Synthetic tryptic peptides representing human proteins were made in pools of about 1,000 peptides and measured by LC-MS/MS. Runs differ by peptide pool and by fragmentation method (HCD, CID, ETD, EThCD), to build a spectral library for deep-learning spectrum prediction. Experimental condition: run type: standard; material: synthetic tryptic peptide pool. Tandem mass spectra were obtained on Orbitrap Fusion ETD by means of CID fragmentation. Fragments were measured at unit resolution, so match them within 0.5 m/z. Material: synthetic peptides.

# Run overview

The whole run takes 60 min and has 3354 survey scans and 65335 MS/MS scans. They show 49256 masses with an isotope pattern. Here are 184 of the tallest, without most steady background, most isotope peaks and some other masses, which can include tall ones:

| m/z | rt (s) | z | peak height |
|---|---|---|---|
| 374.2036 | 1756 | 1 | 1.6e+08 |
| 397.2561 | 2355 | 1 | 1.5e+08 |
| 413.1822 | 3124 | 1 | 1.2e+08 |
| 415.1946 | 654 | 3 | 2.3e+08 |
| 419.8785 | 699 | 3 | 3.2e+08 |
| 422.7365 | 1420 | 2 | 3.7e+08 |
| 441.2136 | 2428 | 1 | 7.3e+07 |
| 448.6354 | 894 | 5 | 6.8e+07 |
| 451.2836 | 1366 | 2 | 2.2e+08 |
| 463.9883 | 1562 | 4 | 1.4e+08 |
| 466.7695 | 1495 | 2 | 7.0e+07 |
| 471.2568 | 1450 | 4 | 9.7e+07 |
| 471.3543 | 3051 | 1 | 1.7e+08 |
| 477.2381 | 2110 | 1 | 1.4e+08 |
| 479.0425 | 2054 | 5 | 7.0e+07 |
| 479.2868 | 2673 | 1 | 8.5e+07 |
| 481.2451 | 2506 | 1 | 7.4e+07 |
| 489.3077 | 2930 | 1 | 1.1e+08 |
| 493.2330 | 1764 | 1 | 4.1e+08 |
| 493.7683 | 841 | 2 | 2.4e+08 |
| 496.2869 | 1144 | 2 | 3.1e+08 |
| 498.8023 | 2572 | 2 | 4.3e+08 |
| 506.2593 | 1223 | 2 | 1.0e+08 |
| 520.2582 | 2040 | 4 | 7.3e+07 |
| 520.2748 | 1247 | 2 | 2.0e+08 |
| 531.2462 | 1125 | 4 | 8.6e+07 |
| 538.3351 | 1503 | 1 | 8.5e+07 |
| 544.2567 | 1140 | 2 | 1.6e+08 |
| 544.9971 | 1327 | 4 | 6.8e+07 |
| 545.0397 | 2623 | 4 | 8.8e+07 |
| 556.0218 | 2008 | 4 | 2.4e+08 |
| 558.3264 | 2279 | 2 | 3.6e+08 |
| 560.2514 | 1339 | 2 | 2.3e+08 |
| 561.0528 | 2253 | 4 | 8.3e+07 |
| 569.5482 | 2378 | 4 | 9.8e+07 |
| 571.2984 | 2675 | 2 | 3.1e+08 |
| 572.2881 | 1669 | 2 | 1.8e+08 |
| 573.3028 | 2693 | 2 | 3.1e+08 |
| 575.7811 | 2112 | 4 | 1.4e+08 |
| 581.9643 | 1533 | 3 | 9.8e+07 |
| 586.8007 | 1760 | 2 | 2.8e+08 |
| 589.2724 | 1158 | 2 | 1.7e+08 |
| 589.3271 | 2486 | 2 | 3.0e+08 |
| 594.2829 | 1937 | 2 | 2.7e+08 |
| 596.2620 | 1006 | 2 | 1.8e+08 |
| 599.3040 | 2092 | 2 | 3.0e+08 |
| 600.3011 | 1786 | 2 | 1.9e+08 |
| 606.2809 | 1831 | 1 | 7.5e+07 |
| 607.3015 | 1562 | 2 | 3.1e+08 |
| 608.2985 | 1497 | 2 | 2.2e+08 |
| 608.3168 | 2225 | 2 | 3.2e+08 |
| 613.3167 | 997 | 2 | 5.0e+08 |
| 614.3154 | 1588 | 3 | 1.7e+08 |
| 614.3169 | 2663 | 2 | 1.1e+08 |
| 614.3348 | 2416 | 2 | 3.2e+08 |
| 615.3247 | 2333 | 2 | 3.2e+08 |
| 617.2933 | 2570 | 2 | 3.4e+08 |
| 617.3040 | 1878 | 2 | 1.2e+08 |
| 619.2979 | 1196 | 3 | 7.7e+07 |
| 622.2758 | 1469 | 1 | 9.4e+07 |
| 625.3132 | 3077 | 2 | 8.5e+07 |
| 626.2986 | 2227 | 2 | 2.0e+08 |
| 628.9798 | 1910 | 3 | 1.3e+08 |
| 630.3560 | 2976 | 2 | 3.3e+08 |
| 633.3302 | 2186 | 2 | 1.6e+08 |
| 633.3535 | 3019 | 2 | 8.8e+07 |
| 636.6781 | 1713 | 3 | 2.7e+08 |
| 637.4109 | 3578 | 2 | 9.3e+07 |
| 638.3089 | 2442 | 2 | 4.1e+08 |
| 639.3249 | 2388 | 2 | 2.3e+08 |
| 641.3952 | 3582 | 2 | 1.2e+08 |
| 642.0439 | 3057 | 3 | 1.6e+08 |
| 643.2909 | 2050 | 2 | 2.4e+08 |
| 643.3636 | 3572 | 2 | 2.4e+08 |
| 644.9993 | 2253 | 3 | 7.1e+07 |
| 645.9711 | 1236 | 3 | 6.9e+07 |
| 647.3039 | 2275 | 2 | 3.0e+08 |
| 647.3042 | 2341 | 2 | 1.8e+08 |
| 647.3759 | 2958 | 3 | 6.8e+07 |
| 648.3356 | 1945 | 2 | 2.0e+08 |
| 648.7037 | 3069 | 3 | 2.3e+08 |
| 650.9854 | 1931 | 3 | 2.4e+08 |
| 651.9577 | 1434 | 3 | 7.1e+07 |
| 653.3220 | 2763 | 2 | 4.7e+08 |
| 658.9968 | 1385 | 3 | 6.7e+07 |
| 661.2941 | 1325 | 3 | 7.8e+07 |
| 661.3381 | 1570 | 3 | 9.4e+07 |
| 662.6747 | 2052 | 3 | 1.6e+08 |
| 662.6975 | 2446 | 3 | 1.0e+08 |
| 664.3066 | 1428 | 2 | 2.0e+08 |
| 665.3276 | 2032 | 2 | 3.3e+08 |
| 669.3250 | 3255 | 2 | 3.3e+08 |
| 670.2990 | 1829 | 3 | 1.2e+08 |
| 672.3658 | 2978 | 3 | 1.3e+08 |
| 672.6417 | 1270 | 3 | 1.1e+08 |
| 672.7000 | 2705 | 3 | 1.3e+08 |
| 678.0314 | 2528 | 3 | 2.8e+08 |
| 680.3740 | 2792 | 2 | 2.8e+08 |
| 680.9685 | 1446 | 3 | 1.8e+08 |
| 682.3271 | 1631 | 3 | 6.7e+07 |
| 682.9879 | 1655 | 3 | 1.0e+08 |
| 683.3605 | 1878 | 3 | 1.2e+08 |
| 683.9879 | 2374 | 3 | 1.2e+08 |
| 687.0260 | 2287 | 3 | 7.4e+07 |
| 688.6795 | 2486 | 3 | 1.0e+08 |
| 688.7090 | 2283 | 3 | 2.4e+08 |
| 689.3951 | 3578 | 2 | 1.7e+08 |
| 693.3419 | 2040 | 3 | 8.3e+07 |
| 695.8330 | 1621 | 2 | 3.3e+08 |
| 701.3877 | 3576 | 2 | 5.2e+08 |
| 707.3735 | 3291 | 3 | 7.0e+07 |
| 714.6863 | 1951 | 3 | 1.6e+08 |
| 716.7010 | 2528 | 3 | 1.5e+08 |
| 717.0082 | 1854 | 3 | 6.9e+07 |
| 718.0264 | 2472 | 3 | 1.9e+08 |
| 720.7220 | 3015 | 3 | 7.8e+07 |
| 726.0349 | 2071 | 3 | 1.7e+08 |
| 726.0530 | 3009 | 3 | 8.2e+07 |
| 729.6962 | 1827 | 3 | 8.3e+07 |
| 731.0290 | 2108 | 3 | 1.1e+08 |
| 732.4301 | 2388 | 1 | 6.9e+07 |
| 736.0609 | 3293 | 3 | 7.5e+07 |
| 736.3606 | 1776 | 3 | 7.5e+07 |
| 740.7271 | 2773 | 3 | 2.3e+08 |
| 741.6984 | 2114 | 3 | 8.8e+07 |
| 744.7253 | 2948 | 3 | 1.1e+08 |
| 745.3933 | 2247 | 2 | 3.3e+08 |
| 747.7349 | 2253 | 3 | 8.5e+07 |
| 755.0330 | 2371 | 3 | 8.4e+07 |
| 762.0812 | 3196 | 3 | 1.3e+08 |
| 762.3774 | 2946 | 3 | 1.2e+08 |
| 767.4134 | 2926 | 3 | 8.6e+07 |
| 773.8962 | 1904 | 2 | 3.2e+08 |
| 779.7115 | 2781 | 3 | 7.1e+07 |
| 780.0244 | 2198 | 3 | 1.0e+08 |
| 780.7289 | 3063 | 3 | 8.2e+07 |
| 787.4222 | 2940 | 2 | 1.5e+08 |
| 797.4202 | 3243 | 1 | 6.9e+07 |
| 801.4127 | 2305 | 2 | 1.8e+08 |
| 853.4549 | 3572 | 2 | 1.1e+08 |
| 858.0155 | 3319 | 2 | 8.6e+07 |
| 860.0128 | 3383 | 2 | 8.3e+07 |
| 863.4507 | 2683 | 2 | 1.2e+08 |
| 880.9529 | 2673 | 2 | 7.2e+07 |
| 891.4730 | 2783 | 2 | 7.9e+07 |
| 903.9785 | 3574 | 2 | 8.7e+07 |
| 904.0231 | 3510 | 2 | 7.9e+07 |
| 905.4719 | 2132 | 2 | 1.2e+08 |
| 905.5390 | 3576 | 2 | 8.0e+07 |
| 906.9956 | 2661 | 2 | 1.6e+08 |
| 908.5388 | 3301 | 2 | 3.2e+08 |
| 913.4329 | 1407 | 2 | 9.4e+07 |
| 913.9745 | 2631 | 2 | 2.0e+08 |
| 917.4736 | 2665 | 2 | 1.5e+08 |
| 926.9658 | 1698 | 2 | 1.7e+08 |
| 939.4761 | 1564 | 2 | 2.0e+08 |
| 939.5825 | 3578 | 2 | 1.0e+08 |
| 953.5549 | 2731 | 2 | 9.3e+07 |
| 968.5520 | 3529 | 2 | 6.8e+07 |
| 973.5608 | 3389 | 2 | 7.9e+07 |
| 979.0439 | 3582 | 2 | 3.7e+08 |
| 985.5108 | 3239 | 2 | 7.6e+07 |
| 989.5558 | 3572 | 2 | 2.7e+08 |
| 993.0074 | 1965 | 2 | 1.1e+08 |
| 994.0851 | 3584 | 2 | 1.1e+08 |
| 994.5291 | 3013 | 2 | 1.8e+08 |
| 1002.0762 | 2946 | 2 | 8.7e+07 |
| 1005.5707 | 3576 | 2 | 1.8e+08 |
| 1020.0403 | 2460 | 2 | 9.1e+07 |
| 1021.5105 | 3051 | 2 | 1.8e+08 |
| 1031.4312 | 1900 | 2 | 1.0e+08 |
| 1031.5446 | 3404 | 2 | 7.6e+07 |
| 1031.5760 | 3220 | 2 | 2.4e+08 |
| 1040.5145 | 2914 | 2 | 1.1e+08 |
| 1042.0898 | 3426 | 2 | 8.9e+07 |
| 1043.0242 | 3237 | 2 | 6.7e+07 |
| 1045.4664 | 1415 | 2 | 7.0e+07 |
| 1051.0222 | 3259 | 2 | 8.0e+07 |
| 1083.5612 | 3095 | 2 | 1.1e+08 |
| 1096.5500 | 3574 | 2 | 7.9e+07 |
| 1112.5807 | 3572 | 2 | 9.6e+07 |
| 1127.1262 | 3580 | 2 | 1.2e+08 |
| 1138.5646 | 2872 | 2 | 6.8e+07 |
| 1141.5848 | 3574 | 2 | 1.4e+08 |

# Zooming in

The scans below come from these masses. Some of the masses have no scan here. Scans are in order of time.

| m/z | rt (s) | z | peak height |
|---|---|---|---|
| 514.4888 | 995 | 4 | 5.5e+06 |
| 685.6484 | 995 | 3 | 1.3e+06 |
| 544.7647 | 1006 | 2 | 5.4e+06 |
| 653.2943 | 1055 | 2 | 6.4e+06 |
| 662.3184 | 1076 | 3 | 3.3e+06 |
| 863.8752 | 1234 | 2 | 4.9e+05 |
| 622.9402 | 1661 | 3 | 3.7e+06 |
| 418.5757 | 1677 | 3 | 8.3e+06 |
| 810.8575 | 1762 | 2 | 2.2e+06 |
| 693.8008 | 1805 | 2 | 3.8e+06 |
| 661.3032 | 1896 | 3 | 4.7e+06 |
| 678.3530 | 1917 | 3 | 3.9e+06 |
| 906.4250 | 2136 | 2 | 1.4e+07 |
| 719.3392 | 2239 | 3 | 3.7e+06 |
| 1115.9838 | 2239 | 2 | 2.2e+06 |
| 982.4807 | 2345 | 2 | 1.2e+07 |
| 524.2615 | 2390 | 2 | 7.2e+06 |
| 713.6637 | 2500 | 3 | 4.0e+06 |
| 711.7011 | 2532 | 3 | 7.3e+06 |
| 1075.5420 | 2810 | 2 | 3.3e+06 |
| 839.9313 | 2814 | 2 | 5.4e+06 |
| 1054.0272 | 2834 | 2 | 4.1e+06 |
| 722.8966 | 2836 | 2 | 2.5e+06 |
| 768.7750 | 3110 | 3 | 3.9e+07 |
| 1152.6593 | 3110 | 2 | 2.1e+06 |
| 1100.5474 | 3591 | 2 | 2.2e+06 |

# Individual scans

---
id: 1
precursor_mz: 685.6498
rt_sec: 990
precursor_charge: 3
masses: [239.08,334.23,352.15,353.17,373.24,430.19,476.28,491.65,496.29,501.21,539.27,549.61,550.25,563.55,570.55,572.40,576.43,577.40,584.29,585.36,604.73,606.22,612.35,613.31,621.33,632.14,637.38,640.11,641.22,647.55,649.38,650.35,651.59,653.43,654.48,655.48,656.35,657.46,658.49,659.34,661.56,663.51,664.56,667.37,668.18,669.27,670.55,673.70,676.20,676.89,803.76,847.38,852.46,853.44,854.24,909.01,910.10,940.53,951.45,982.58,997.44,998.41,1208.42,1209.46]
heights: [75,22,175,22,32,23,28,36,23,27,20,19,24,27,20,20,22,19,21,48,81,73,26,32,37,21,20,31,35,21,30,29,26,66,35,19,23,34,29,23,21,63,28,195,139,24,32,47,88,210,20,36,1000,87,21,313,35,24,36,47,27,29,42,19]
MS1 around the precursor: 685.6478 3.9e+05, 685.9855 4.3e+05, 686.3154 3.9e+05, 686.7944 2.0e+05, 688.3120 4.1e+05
Ranking: {"THLPGAQAAPC[Carbamidomethyl]PSC[Carbamidomethyl]GKSC[Carbamidomethyl]R": "99%"}
Peak annotations:
mz,ion
550.25,y4
951.45,y8
1208.42,y10 +PC[Carbamidomethyl]
604.73,y10²⁺
676.20,y12²⁺ +AA
852.46,y16²⁺
909.01,y17²⁺ +L
239.08,b2 +TH
352.15,b3 +L
847.38,b9
334.23,b3-H2O
1209.46,y10 isotope

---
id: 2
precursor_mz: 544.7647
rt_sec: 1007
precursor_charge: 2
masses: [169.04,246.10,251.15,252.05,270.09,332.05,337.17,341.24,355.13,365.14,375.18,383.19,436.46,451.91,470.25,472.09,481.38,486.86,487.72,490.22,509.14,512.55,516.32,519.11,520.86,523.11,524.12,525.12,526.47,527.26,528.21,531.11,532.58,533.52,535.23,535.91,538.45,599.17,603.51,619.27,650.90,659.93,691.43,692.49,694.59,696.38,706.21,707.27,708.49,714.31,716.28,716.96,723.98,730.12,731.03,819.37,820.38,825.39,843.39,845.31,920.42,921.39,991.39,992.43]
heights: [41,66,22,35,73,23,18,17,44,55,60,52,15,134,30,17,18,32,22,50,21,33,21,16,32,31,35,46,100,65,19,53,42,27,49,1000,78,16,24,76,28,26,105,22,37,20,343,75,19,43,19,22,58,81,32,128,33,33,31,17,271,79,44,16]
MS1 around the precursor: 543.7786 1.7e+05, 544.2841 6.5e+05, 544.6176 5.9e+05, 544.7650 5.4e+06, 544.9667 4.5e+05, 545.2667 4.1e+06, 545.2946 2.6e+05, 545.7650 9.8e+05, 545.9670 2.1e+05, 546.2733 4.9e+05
Ranking: {"PATLSEDEAR": "99%"}
Peak annotations:
mz,ion
246.10,y2 +AR
375.18,y3 +E
490.22,y4 +D
619.27,y5 +E
706.21,y6 +S
819.37,y7 +L
920.42,y8 +T
991.39,y9 +A
169.04,b2 +PA
270.09,b3 +T
383.19,b4 +L
470.25,b5 +S
714.31,b7 +ED
843.39,b8 +E
451.91,y8-H2O²⁺
252.05,b3-H2O
365.14,b4-H2O
696.38,b7-H2O
825.39,b8-H2O
355.13,a4
535.91,precursor-H2O²⁺
707.27,y6 isotope
820.38,y7 isotope
921.39,y8 isotope
992.43,y9 isotope

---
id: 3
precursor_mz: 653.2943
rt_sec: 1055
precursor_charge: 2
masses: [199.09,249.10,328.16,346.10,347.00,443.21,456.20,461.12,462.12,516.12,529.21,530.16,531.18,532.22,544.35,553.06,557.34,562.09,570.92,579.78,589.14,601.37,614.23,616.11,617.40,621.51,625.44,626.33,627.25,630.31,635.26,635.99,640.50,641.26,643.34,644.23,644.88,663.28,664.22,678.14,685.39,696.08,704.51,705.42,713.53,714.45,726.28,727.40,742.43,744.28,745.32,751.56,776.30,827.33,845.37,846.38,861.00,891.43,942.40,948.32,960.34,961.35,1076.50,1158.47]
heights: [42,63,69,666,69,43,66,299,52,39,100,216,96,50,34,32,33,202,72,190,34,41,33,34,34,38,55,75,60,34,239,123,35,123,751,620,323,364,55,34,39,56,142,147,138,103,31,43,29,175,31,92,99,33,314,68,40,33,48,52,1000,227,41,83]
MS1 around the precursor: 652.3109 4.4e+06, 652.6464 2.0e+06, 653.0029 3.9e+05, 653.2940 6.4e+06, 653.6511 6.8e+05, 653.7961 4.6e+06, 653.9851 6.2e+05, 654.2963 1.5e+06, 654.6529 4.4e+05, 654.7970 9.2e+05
Ranking: {"NDKGDITTDPTE": "99%"}
Peak annotations:
mz,ion
249.10,y2 +TE
346.10,y3 +P
461.12,y4 +D
562.09,y5 +T
663.28,y6 +T
776.30,y7 +I
891.43,y8 +D
948.32,y9 +G
1076.50,y10 +K
530.16,b5
643.34,b6 +I
744.28,b7 +T
845.37,b8 +T
960.34,b9 +D
529.21,b10²⁺ +P
1158.47,b11 +T
579.78,b11²⁺
328.16,y3-H2O
443.21,y4-H2O
626.33,b6-NH3
726.28,b7-H2O
727.40,b7-NH3
827.33,b8-H2O
942.40,b9-H2O
462.12,y4 isotope
531.18,b5 isotope
664.22,y6 isotope
745.32,b7 isotope
846.38,b8 isotope
961.35,b9 isotope

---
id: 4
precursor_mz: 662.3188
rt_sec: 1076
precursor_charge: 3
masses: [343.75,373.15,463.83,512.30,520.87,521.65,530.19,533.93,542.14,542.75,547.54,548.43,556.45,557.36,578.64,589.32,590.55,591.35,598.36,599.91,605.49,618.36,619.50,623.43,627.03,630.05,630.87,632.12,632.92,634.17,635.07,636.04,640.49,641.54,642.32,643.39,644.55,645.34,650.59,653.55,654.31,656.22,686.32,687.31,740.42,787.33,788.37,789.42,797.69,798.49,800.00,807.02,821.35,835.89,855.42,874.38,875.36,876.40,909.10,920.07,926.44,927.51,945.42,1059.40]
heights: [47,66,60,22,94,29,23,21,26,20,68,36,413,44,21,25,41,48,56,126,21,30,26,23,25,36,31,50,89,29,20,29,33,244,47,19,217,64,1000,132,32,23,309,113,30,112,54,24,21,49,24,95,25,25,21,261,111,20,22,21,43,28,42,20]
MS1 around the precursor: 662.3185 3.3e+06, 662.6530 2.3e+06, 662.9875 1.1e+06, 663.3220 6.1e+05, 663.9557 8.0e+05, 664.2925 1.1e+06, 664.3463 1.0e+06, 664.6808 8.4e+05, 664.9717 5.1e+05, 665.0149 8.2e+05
Ranking: {"APARLC[Carbamidomethyl]AGENASTPSEPEK": "99%"}
Peak annotations:
mz,ion
373.15,y3 +PEK
589.32,y5 +SE
686.32,y6 +P
787.33,y7 +T
874.38,y8 +S
945.42,y9 +A
1059.40,y10 +N
530.19,y10²⁺
623.43,y12²⁺ +GE
740.42,b7
926.44,b9 +GE
520.87,b10²⁺ +N
556.45,b11²⁺ +A
599.91,b12²⁺ +S
650.59,b13²⁺ +T
807.02,b16²⁺ +PSE
855.42,b17²⁺ +P
920.07,b18²⁺ +E
641.54,b13-H2O²⁺
687.31,y6 isotope
788.37,y7 isotope
875.36,y8 isotope
927.51,b9 isotope

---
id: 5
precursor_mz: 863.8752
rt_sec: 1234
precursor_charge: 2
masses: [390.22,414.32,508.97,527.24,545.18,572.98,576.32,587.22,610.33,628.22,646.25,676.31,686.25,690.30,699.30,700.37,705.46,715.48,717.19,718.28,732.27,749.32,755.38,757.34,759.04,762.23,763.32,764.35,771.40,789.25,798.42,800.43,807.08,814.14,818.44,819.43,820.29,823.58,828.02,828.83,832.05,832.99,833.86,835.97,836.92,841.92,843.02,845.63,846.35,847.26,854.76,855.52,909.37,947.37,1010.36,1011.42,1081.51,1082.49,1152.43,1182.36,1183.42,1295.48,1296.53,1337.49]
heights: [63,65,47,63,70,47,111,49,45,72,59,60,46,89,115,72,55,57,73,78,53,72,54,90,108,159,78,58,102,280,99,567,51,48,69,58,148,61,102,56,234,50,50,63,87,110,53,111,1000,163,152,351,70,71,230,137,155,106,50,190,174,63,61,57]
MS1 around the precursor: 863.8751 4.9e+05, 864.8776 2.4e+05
Ranking: {"SGASELTATM[Oxidation]GEADGGEK": "99%"}
Peak annotations:
mz,ion
390.22,y4
576.32,y6 +AD
705.46,y7 +E
762.23,y8 +G
909.37,y9 +M[Oxidation]
1010.36,y10 +T
1081.51,y11 +A
1182.36,y12 +T
1295.48,y13 +L
820.29,y17²⁺
545.18,b6
646.25,b7 +T
717.19,b8 +A
818.44,b9 +T
1337.49,b14
414.32,b5-H2O
527.24,b6-H2O
628.22,b7-H2O
699.30,b8-H2O
800.43,b9-H2O
947.37,b10-H2O
854.76,precursor-H2O²⁺
763.32,y8 isotope
1011.42,y10 isotope
1082.49,y11 isotope
1183.42,y12 isotope
1296.53,y13 isotope

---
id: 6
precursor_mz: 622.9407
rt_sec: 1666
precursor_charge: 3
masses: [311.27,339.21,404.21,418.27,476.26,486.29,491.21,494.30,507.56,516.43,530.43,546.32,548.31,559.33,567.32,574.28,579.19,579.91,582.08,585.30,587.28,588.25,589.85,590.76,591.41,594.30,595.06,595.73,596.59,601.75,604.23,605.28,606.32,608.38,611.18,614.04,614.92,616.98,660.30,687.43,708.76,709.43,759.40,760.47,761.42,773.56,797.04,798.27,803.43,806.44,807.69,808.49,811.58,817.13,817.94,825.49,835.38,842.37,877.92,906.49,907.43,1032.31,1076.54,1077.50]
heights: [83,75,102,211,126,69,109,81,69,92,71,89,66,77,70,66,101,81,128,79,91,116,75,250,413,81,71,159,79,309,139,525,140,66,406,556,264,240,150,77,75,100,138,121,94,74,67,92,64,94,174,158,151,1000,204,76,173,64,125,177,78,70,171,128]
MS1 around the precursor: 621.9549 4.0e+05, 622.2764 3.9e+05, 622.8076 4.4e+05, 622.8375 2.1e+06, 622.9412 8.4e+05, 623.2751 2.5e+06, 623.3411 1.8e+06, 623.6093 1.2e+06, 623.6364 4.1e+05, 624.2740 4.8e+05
Ranking: {"SM[Oxidation]SEVHTDEPEDFISK": "90%"}
Peak annotations:
mz,ion
494.30,y4
835.38,y7 +PED
418.27,y7²⁺
590.76,y10²⁺ +TDE
708.76,y12²⁺ +VH
773.56,y13²⁺ +E
817.13,y14²⁺ +S
1032.31,b9
476.26,y4-H2O
616.98,precursor-H2O³⁺

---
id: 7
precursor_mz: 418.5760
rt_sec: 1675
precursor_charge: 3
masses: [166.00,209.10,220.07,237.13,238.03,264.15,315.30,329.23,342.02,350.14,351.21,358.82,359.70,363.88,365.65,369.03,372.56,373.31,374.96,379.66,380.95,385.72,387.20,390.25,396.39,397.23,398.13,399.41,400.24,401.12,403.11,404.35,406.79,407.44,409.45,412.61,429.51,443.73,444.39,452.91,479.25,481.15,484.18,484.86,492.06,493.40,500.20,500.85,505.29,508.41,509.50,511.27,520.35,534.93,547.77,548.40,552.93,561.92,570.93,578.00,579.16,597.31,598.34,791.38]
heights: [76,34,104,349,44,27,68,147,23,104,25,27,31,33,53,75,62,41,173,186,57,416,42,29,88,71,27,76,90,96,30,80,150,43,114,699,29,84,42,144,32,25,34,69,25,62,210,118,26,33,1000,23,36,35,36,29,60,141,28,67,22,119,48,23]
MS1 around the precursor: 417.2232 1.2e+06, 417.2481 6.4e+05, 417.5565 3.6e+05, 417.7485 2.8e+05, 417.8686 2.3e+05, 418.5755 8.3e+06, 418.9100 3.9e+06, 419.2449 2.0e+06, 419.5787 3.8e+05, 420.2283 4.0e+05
Ranking: {"VHLIGHSLGAHL": "99%"}
Peak annotations:
mz,ion
597.31,y6
791.38,y8 +GH
396.39,y8²⁺
452.91,y9²⁺ +I
509.50,y10²⁺ +L
578.00,y11²⁺ +H
385.72,y11³⁺
237.13,b2 +VH
350.14,b3 +L
520.35,b5 +IG
329.23,b6²⁺ +H
561.92,b11²⁺
374.96,b11³⁺
443.73,y9-H2O²⁺
500.20,y10-H2O²⁺
209.10,a2
220.07,b6³⁺ or b2-NH3
412.61,precursor-H2O³⁺
351.21,b3 isotope
598.34,y6 isotope

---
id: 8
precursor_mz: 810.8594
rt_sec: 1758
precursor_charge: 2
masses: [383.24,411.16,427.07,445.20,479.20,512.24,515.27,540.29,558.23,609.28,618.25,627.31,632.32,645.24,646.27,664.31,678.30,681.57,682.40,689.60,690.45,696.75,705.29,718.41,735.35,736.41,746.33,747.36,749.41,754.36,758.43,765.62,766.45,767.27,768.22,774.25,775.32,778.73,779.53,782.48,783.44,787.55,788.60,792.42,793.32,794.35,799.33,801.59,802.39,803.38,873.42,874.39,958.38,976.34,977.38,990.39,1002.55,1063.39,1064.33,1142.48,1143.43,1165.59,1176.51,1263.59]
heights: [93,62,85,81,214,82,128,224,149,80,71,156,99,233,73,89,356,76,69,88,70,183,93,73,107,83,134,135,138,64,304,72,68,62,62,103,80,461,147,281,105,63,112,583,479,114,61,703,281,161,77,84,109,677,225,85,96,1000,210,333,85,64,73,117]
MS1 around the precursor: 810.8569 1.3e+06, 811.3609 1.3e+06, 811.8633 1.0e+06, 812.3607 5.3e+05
Ranking: {"DLESLSPREDPEM[Oxidation]S": "99%"}
Peak annotations:
mz,ion
479.20,y4
976.34,y8
1063.39,y9 +S
1176.51,y10 +L
1263.59,y11 +S
632.32,y11²⁺
696.75,y12²⁺ +E
445.20,b4
558.23,b5 +L
645.24,b6 +S
1142.48,b10
758.43,b13²⁺ +PEM[Oxidation]
958.38,y8-H2O
427.07,b4-H2O
540.29,b5-H2O
627.31,b6-H2O
801.59,precursor-H2O²⁺
646.27,b6 isotope
977.38,y8 isotope
1064.33,y9 isotope
1143.43,b10 isotope

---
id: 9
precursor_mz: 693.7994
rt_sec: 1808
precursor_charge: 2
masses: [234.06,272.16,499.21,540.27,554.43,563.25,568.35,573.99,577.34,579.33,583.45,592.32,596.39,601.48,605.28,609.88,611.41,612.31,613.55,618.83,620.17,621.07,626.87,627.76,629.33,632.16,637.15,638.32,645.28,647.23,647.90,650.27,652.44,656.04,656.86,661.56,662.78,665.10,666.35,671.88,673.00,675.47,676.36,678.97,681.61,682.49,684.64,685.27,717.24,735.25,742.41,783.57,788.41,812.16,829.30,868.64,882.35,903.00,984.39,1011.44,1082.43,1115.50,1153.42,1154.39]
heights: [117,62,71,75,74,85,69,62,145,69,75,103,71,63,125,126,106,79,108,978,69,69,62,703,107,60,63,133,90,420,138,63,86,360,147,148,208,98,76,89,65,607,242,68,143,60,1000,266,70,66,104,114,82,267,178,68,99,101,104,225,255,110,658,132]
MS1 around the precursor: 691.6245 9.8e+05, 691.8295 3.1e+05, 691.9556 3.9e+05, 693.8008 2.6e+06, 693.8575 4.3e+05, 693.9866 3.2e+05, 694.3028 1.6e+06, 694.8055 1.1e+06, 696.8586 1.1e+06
Ranking: {"FGTYEHFEAATGG": "99%"}
Peak annotations:
mz,ion
234.06,y3 +TGG
652.44,y7
620.17,y12²⁺
735.25,b6
882.35,b7 +F
1011.44,b8 +E
1082.43,b9 +A
1153.42,b10 +A
577.34,b10²⁺
627.76,b11²⁺ +T
611.41,y12-H2O²⁺
717.24,b6-H2O
684.64,precursor-H2O²⁺
1154.39,b10 isotope

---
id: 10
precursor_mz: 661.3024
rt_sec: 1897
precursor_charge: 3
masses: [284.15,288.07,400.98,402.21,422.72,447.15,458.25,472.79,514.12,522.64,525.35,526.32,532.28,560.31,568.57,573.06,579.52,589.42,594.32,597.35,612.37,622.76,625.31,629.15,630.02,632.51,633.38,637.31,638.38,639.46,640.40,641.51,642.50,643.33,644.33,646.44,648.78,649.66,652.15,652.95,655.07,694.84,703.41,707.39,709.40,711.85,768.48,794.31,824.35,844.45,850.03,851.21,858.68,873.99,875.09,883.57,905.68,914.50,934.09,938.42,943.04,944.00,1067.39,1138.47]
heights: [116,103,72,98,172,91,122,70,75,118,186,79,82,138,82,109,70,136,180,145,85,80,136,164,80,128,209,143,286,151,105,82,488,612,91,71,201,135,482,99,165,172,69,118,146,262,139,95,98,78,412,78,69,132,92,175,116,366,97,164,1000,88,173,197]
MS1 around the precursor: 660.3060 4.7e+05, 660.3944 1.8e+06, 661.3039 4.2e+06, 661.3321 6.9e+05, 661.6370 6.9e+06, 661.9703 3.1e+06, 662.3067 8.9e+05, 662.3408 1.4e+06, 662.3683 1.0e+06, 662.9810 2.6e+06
Ranking: {"PGEYIFHAENDDAQFTK": "99%"}
Peak annotations:
mz,ion
594.32,y5
709.40,y6 +D
824.35,y7 +D
938.42,y8 +N
1067.39,y9 +E
1138.47,y10 +A
638.38,y11²⁺ +H
711.85,y12²⁺ +F
768.48,y13²⁺ +I
850.03,y14²⁺ +Y
914.50,y15²⁺ +E
943.04,y16²⁺ +G
284.15,b3 +PGE
447.15,b4 +Y
560.31,b5 +I
707.39,b6 +F
844.45,b7 +H
422.72,b7²⁺
458.25,b8²⁺ +A
522.64,b9²⁺ +E
637.31,b11²⁺ +ND
694.84,b12²⁺ +D
794.31,b14²⁺ +AQ
532.28,a5

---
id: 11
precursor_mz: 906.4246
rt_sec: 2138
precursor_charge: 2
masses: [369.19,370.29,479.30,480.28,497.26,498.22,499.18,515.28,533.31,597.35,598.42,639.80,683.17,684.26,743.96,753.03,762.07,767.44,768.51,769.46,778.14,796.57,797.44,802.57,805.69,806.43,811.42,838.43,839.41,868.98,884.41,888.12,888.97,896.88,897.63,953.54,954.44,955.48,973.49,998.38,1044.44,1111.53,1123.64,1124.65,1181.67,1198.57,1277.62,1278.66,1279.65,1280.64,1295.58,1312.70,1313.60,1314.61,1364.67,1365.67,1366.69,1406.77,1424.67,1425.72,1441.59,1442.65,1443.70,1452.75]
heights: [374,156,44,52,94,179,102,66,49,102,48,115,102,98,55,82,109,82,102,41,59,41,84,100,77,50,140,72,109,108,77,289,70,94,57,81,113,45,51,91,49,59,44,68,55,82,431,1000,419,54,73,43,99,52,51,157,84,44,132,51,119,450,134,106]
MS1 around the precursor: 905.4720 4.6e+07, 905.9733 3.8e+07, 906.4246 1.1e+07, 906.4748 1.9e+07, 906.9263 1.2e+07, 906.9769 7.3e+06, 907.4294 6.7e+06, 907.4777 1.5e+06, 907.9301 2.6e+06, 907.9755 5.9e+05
Ranking: {"EQLDQSLNSLHQEVDG": "98%"}
Peak annotations:
mz,ion
884.41,y8
998.38,y9 +N
1198.57,y11 +SL
1441.59,y13 +DQ
778.14,y14²⁺ +L
762.07,b13²⁺
811.42,b14²⁺ +V
868.98,b15²⁺ +D
1181.67,y11-NH3
1424.67,y13-NH3
597.35,b5-NH3
683.17,b6-H2O
796.57,b7-H2O
1365.67,a12
797.44,y7 or b7-NH3
598.42,b5-NH3 isotope
1425.72,y13-NH3 isotope

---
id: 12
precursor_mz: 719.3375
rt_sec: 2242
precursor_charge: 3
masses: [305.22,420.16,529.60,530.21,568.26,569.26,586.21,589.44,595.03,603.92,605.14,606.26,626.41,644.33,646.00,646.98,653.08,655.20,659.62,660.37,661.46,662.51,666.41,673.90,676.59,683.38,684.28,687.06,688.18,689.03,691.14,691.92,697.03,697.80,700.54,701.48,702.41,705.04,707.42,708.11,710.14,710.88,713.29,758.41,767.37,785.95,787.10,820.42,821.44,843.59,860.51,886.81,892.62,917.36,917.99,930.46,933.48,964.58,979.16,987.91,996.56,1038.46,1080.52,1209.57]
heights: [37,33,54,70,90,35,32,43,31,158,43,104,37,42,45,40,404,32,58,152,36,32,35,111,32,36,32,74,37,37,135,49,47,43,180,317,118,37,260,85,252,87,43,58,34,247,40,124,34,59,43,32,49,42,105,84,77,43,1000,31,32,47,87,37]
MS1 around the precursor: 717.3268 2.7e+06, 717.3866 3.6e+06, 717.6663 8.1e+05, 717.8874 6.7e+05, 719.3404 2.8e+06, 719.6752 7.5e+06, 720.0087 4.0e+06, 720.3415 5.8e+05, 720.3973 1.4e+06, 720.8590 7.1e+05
Ranking: {"QAPSSDSHHEFLTLWDSAK": "99%"}
Peak annotations:
mz,ion
305.22,y3 +SAK
420.16,y4 +D
606.26,y5 +W
820.42,y7 +TL
933.48,y8 +L
1080.52,y9 +F
1209.57,y10 +E
673.90,y11²⁺ +H
785.95,y13²⁺ +SH
843.59,y14²⁺ +D
930.46,y16²⁺ +SS
979.16,y17²⁺ +P
653.08,y17³⁺
586.21,b6
701.48,y6-H2O
568.26,b6-H2O
655.20,b7-H2O
702.41,y6-H2O isotope
821.44,y7 isotope

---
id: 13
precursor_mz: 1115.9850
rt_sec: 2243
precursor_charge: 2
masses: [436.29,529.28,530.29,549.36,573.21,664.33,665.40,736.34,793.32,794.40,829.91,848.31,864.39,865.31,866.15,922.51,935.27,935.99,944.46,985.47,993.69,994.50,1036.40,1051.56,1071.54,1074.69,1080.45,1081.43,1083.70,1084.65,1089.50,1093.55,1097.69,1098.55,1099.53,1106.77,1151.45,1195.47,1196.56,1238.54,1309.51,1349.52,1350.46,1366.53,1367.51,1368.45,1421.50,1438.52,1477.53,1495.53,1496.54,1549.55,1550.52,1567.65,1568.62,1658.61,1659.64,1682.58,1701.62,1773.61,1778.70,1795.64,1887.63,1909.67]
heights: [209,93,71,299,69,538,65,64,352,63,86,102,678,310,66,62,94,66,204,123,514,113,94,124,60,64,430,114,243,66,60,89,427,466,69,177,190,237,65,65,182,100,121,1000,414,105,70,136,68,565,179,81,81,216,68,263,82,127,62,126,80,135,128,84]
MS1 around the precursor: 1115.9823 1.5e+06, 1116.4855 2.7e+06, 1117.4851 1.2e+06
Ranking: {"MIVNDYEGNDSEAEDLNFR": "99%"}
Peak annotations:
mz,ion
436.29,y3 +NFR
549.36,y4 +L
664.33,y5 +D
793.32,y6 +E
864.39,y7 +A
1080.45,y9 +SE
1195.47,y10 +D
1309.51,y11 +N
1366.53,y12 +G
1495.53,y13 +E
1658.61,y14 +Y
829.91,y14²⁺
1773.61,y15 +D
1887.63,y16 +N
944.46,y16²⁺
993.69,y17²⁺ +V
573.21,b5
736.34,b6 +Y
922.51,b8 +EG
1036.40,b9 +N
1151.45,b10 +D
1238.54,b11 +S
1438.52,b13 +EA
1567.65,b14 +E
1682.58,b15 +D
1795.64,b16 +L
1909.67,b17 +N
1477.53,y13-H2O
848.31,b7-NH3
1350.46,b12-NH3
1421.50,b13-NH3
1549.55,b14-H2O
1778.70,b16-NH3
1349.52,b12-H2O or y12-NH3
1106.77,precursor-H2O²⁺
665.40,y5 isotope
794.40,y6 isotope
1081.43,y9 isotope
1196.56,y10 isotope
1496.54,y13 isotope
1568.62,b14 isotope
1659.64,y14 isotope

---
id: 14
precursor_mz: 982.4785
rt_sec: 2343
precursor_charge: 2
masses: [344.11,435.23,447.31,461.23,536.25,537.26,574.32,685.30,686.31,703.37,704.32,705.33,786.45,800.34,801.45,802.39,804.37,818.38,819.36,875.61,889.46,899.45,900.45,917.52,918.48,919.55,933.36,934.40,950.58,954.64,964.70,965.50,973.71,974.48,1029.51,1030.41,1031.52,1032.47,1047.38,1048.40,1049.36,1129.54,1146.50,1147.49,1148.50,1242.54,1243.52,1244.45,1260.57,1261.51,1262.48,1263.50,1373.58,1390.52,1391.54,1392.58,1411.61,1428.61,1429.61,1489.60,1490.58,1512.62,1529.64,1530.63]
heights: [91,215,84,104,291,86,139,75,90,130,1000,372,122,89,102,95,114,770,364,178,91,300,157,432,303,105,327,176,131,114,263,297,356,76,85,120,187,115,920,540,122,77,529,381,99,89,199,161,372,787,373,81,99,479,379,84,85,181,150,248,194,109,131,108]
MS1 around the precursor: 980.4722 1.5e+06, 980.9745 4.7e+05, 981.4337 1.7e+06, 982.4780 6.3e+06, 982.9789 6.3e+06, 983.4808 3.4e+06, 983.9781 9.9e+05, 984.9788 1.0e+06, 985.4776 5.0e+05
Ranking: {"ITFIVEDVNDNPATC[Carbamidomethyl]QK": "99%"}
Peak annotations:
mz,ion
435.23,y3 +C[Carbamidomethyl]QK
536.25,y4 +T
704.32,y6 +PA
933.36,y8 +DN
1047.38,y9 +N
1146.50,y10 +V
1261.51,y11 +D
1390.52,y12 +E
1489.60,y13 +V
875.61,y15²⁺ +FI
574.32,b5
703.37,b6 +E
917.52,b8 +DV
1031.52,b9 +N
1260.57,b11 +DN
1428.61,b13 +PA
1529.64,b14 +T
1030.41,y9-NH3
344.11,b3-H2O
685.30,b6-H2O
899.45,b8-H2O
1242.54,b11-H2O
1411.61,b13-NH3
1512.62,b14-NH3
447.31,a4
889.46,a8
686.31,y6-H2O or b6-NH3
800.34,b7-H2O or y7-H2O
818.38,y7 or b7
1243.52,b11-NH3 or y11-H2O
973.71,precursor-H2O²⁺
537.26,y4 isotope
705.33,y6 isotope
900.45,b8-H2O isotope
918.48,b8 isotope
934.40,y8 isotope
1032.47,b9 isotope
1048.40,y9 isotope
1147.49,y10 isotope
1262.48,y11 isotope
1391.54,y12 isotope
1429.61,b13 isotope
1490.58,y13 isotope
1530.63,b14 isotope

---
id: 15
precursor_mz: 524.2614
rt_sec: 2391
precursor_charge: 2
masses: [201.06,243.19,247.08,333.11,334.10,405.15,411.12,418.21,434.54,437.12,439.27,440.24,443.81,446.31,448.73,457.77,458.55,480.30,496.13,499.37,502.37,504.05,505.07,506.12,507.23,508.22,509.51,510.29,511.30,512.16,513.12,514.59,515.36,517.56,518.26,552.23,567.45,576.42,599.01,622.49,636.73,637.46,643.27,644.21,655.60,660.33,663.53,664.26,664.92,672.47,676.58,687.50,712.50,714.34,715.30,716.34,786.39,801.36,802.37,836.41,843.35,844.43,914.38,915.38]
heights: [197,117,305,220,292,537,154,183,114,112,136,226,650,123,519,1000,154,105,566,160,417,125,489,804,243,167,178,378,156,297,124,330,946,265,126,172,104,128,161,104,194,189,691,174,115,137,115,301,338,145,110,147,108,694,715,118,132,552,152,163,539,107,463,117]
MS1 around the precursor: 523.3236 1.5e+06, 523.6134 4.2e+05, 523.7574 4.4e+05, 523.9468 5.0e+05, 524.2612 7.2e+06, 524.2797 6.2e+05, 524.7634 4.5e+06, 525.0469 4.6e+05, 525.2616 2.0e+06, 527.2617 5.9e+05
Ranking: {"GFKYFASLD": "99%"}
Peak annotations:
mz,ion
247.08,y2 +LD
334.10,y3 +S
405.15,y4 +A
552.23,y5 +F
715.30,y6 +Y
843.35,y7 +K
333.11,b3 +GFK
496.13,b4 +Y
643.27,b5 +F
714.34,b6 +A
801.36,b7 +S
914.38,b8 +L
457.77,b8²⁺
515.36,precursor-H2O²⁺
644.21,b5 isotope
716.34,y6 isotope
802.37,b7 isotope
844.43,y7 isotope
915.38,b8 isotope

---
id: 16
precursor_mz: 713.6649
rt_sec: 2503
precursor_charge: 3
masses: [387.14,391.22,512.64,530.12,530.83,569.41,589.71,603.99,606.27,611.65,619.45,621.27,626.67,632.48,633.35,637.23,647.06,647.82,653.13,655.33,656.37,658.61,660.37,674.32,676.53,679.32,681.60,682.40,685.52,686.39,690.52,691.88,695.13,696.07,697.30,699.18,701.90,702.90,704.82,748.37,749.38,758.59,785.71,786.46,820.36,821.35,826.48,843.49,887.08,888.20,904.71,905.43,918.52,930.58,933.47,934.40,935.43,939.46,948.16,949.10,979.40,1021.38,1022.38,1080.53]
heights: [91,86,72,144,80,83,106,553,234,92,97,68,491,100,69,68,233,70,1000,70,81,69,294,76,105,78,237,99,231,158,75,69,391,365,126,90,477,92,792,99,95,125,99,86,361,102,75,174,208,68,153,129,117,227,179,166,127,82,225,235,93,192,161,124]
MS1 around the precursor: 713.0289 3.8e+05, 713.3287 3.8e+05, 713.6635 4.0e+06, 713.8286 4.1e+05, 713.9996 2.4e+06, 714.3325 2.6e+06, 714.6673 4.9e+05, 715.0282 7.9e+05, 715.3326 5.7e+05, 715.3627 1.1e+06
Relative to scan 12, this peptide measures about 17.02 Da lighter. Shared peaks include scan 12's y7, y8, y9, y11²⁺, y14²⁺, y16²⁺, y17²⁺ and y17³⁺.
Ranking: {"[Gln->pyro-Glu]-QAPSSDSHHEFLTLWDSAK": "99%"}
Peak annotations:
mz,ion
606.27,y5
820.36,y7 +TL
933.47,y8 +L
1080.53,y9 +F
674.32,y11²⁺ +HE
843.49,y14²⁺ +DSH
887.08,y15²⁺ +S
930.58,y16²⁺ +S
979.40,y17²⁺ +P
653.13,y17³⁺
656.37,b7
530.12,b10²⁺ +HHE
603.99,b11²⁺ +F
660.37,b12²⁺ +L
701.90,b13-H2O²⁺
821.35,y7 isotope

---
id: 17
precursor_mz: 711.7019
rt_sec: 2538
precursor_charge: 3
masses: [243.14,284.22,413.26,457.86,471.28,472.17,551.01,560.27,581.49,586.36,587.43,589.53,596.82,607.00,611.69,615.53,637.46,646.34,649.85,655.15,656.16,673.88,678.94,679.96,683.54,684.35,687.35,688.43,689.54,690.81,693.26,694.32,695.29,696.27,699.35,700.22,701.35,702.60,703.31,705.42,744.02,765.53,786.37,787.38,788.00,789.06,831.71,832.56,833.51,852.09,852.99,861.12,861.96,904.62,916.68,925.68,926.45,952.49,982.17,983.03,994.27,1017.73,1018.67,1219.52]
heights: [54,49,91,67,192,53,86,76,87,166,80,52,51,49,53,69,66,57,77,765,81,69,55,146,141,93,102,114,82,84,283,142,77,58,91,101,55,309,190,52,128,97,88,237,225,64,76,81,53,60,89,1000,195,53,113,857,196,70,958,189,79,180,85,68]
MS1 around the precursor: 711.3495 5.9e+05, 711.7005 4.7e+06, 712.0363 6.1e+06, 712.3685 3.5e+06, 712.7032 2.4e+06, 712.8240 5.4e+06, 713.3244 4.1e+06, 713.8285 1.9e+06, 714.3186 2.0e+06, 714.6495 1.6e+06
Ranking: {"VAIEFSQEEWKSLDPVQK": "99%"}
Peak annotations:
mz,ion
471.28,y4
586.36,y5 +D
699.35,y6 +L
786.37,y7 +S
457.86,y8²⁺ +K
551.01,y9²⁺ +W
615.53,y10²⁺ +E
679.96,y11²⁺ +E
744.02,y12²⁺ +Q
787.38,y13²⁺ +S
861.12,y14²⁺ +F
925.68,y15²⁺ +E
982.17,y16²⁺ +I
655.15,y16³⁺
1017.73,y17²⁺ +A
284.22,b3 +VAI
413.26,b4 +E
560.27,b5 +F
904.62,b8 +SQE
1219.52,b10 +EW
994.27,b17²⁺
852.09,y14-H2O²⁺
916.68,y15-H2O²⁺
765.53,b13-H2O²⁺
472.17,y4 isotope
587.43,y5 isotope

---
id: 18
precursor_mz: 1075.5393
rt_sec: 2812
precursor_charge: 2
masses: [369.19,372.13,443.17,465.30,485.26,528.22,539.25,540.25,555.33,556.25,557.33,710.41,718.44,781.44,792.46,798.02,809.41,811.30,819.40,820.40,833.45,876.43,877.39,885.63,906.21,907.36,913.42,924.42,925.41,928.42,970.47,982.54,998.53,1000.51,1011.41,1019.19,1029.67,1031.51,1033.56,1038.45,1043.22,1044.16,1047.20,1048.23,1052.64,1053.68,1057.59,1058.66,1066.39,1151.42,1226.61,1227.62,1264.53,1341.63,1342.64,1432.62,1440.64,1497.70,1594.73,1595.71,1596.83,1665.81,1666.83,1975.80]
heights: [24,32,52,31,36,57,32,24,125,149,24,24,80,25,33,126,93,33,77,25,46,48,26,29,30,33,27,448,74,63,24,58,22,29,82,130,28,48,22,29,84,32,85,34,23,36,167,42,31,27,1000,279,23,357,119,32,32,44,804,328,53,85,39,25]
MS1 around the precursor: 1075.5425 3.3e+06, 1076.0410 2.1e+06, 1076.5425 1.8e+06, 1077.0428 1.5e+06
Ranking: {"LPNC[Carbamidomethyl]APGVDPFYTYPVAIR": "99%"}
Peak annotations:
mz,ion
555.33,y5
718.44,y6 +Y
819.40,y7 +T
982.54,y8 +Y
1226.61,y10 +PF
1341.63,y11 +D
1440.64,y12 +V
1497.70,y13 +G
1594.73,y14 +P
798.02,y14²⁺
1665.81,y15 +A
833.45,y15²⁺
913.42,y16²⁺ +C[Carbamidomethyl]
970.47,y17²⁺ +N
1019.19,y18²⁺ +P
485.26,b4
556.25,b5 +A
710.41,b7 +PG
809.41,b8 +V
924.42,b9 +D
1432.62,b13
1975.80,b18
539.25,b5-NH3
792.46,b8-NH3
907.36,b9-NH3
1151.42,b11-NH3
528.22,a5
781.44,a8
557.33,b5 isotope
820.40,y7 isotope
925.41,b9 isotope
1227.62,y10 isotope
1342.64,y11 isotope
1666.83,y15 isotope

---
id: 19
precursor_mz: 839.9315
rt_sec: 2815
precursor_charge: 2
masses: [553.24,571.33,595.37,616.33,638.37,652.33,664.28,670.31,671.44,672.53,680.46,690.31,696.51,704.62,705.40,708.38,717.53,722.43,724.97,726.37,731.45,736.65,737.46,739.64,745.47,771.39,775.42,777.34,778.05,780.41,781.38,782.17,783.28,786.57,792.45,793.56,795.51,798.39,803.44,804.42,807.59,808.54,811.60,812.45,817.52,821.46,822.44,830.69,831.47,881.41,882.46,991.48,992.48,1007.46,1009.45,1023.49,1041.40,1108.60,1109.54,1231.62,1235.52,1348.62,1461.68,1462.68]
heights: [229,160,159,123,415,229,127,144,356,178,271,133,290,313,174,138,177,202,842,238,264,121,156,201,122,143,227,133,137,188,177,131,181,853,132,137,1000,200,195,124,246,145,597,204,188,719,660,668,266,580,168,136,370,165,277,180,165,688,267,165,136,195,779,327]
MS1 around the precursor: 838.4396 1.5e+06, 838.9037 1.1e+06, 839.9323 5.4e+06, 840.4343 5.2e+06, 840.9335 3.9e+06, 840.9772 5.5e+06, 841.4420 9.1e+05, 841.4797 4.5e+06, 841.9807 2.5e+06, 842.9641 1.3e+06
Ranking: {"TEGPSVVQGWGHLLQA": "99%"}
Peak annotations:
mz,ion
638.37,y6
881.41,y8 +GW
1009.45,y9 +Q
1108.60,y10 +V
696.51,y13²⁺ +PSV
724.97,y14²⁺ +G
571.33,b6
670.31,b7 +V
798.39,b8 +Q
1041.40,b10 +GW
1235.52,b12 +GH
1348.62,b13 +L
1461.68,b14 +L
795.51,b15²⁺ +Q
992.48,y9-NH3
553.24,b6-H2O
652.33,b7-H2O
1023.49,b10-H2O
780.41,b8-H2O or y15-H2O²⁺
830.69,precursor-H2O²⁺
882.46,y8 isotope
1109.54,y10 isotope
1462.68,b14 isotope

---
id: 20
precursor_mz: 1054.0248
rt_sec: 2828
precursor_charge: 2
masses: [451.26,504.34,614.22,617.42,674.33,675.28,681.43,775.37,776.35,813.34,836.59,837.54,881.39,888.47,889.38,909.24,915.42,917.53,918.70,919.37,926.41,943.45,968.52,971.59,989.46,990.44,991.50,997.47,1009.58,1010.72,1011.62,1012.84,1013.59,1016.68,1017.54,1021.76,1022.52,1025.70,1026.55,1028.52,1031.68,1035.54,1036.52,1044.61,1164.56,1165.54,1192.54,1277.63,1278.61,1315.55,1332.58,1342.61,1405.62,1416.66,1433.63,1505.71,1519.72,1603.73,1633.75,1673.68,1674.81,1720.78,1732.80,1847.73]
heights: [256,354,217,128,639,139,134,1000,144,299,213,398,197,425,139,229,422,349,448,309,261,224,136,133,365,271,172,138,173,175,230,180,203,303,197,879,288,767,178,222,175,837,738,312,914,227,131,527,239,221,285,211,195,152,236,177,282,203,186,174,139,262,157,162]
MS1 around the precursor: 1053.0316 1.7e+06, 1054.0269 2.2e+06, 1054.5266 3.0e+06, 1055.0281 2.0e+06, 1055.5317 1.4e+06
Ranking: {"LC[Carbamidomethyl]LSNNQIEM[Oxidation]ITGLEDLK": "99%"}
Peak annotations:
mz,ion
504.34,y4
617.42,y5 +L
674.33,y6 +G
775.37,y7 +T
888.47,y8 +I
1035.54,y9 +M[Oxidation]
1164.56,y10 +E
1277.63,y11 +I
1405.62,y12 +Q
1519.72,y13 +N
1633.75,y14 +N
1720.78,y15 +S
917.53,y16²⁺ +L
997.47,y17²⁺ +C[Carbamidomethyl]
943.45,b8
1332.58,b11 +EM[Oxidation]I
1433.63,b12 +T
1603.73,b14 +GL
1732.80,b15 +E
1847.73,b16 +D
813.34,b7-NH3
926.41,b8-NH3
1315.55,b11-NH3
1416.66,b12-NH3
915.42,a8
1044.61,precursor-H2O²⁺
675.28,y6 isotope
776.35,y7 isotope
889.38,y8 isotope
1165.54,y10 isotope
1278.61,y11 isotope

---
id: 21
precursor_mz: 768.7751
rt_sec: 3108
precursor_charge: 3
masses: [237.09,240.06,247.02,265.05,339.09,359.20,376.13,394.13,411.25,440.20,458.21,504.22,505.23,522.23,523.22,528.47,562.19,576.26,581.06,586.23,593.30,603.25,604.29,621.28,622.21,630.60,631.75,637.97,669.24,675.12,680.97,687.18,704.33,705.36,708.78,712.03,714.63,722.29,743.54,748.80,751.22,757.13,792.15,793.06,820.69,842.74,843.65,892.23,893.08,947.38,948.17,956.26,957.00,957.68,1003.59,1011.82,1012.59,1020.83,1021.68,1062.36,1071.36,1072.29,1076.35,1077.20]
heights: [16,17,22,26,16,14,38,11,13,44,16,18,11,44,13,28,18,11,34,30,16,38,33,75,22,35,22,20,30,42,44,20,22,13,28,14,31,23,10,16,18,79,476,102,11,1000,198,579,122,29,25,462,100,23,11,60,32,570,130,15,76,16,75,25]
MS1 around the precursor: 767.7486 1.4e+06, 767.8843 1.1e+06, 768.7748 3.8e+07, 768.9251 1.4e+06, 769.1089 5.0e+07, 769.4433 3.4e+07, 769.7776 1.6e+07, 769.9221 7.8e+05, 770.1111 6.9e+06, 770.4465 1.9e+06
Ranking: {"YTEQVTPLLVYAQRQLLLR": "99%"}
Peak annotations:
mz,ion
581.06,y9²⁺
630.60,y10²⁺ +V
792.15,y13²⁺ +PLL
842.74,y14²⁺ +T
892.23,y15²⁺ +V
956.26,y16²⁺ +Q
1020.83,y17²⁺ +E
1071.36,y18²⁺ +T
265.05,b2 +YT
522.23,b4 +EQ
621.28,b5 +V
722.29,b6 +T
247.02,b2-H2O
376.13,b3-H2O
603.25,b5-H2O
704.33,b6-H2O
523.22,b4 isotope
622.21,b5 isotope

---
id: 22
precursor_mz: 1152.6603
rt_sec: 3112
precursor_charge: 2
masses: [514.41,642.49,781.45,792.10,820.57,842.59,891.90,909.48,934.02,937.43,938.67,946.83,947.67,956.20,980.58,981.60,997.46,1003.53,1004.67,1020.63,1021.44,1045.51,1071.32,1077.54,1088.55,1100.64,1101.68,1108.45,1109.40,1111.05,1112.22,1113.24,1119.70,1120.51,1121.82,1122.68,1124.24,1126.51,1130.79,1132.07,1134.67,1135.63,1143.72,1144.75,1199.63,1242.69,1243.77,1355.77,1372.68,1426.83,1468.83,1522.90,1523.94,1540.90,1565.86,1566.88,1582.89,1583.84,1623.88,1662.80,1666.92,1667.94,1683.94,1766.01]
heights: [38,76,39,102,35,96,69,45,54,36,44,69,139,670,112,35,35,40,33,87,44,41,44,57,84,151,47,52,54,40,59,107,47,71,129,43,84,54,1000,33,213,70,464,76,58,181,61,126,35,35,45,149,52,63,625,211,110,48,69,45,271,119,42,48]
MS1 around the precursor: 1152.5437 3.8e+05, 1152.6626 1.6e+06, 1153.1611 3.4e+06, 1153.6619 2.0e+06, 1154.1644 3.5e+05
Same neutral mass as scan 21, at another charge and at about the same time. Recurring here: scan 21's y13²⁺, y14²⁺, y16²⁺, y17²⁺ and y18²⁺.
Ranking: {"YTEQVTPLLVYAQRQLLLR": "99%"}
Peak annotations:
mz,ion
514.41,y4
642.49,y5 +Q
1582.89,y13
792.10,y13²⁺
1683.94,y14 +T
842.59,y14²⁺
956.20,y16²⁺ +QV
1020.63,y17²⁺ +E
1071.32,y18²⁺ +T
1045.51,b9
1662.80,b14
980.58,y8-NH3
1242.69,y10-NH3
1355.77,y11-NH3
1565.86,y13-NH3
1666.92,y14-NH3
1143.72,precursor-H2O²⁺
981.60,y8-NH3 isotope
1243.77,y10-NH3 isotope
1566.88,y13-NH3 isotope
1583.84,y13 isotope
1667.94,y14-NH3 isotope

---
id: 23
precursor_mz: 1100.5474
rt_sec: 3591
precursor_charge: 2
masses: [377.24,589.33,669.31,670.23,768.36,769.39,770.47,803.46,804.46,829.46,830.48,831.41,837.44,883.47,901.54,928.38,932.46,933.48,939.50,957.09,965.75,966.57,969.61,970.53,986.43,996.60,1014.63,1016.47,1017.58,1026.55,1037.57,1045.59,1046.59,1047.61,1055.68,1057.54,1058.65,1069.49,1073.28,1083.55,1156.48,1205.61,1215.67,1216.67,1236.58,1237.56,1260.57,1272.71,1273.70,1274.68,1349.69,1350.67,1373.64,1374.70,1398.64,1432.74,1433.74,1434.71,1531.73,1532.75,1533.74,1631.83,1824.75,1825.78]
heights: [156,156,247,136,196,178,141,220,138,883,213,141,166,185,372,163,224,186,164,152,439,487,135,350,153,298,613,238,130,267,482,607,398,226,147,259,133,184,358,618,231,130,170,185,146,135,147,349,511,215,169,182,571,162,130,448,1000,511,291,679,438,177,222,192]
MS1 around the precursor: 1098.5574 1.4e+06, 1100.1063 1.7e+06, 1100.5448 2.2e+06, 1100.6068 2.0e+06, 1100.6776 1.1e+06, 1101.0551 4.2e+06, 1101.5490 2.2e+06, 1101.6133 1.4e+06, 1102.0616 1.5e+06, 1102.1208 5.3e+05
Ranking: {"FDC[Carbamidomethyl]FVVC[Carbamidomethyl]GGILETILVETK": "90%"}
Peak annotations:
mz,ion
377.24,y3 +ETK
589.33,y5 +LV
803.46,y7 +TI
932.46,y8 +E
1045.59,y9 +L
1215.67,y11 +GI
1272.71,y12 +G
1432.74,y13 +C[Carbamidomethyl]
1531.73,y14 +V
969.61,y17²⁺ +C[Carbamidomethyl]FV
669.31,b5
768.36,b6 +V
928.38,b7 +C[Carbamidomethyl]
670.23,b5 isotope
804.46,y7 isotope
1046.59,y9 isotope

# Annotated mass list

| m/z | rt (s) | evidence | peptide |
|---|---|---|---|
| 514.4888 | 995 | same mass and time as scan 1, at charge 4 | THLPGAQAAPC[Carbamidomethyl]PSC[Carbamidomethyl]GKSC[Carbamidomethyl]R |
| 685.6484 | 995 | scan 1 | THLPGAQAAPC[Carbamidomethyl]PSC[Carbamidomethyl]GKSC[Carbamidomethyl]R |
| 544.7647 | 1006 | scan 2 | PATLSEDEAR |
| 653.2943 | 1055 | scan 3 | NDKGDITTDPTE |
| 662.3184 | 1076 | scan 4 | APARLC[Carbamidomethyl]AGENASTPSEPEK |
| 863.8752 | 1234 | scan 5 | SGASELTATM[Oxidation]GEADGGEK |
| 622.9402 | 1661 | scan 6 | SM[Oxidation]SEVHTDEPEDFISK |
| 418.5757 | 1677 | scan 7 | VHLIGHSLGAHL |
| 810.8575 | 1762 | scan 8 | DLESLSPREDPEM[Oxidation]S |
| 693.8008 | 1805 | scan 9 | FGTYEHFEAATGG |
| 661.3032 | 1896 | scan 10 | PGEYIFHAENDDAQFTK |
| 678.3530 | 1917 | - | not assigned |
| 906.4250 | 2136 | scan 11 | EQLDQSLNSLHQEVDG |
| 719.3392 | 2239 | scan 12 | QAPSSDSHHEFLTLWDSAK |
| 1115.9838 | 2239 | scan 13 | MIVNDYEGNDSEAEDLNFR |
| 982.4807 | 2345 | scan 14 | ITFIVEDVNDNPATC[Carbamidomethyl]QK |
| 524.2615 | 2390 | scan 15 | GFKYFASLD |
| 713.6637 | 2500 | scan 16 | [Gln->pyro-Glu]-QAPSSDSHHEFLTLWDSAK |
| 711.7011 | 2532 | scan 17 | VAIEFSQEEWKSLDPVQK |
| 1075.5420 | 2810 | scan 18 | LPNC[Carbamidomethyl]APGVDPFYTYPVAIR |
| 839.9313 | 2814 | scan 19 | TEGPSVVQGWGHLLQA |
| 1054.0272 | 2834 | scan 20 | LC[Carbamidomethyl]LSNNQIEM[Oxidation]ITGLEDLK |
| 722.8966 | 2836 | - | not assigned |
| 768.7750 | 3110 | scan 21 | YTEQVTPLLVYAQRQLLLR |
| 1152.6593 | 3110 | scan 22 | YTEQVTPLLVYAQRQLLLR |
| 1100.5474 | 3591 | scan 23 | FDC[Carbamidomethyl]FVVC[Carbamidomethyl]GGILETILVETK |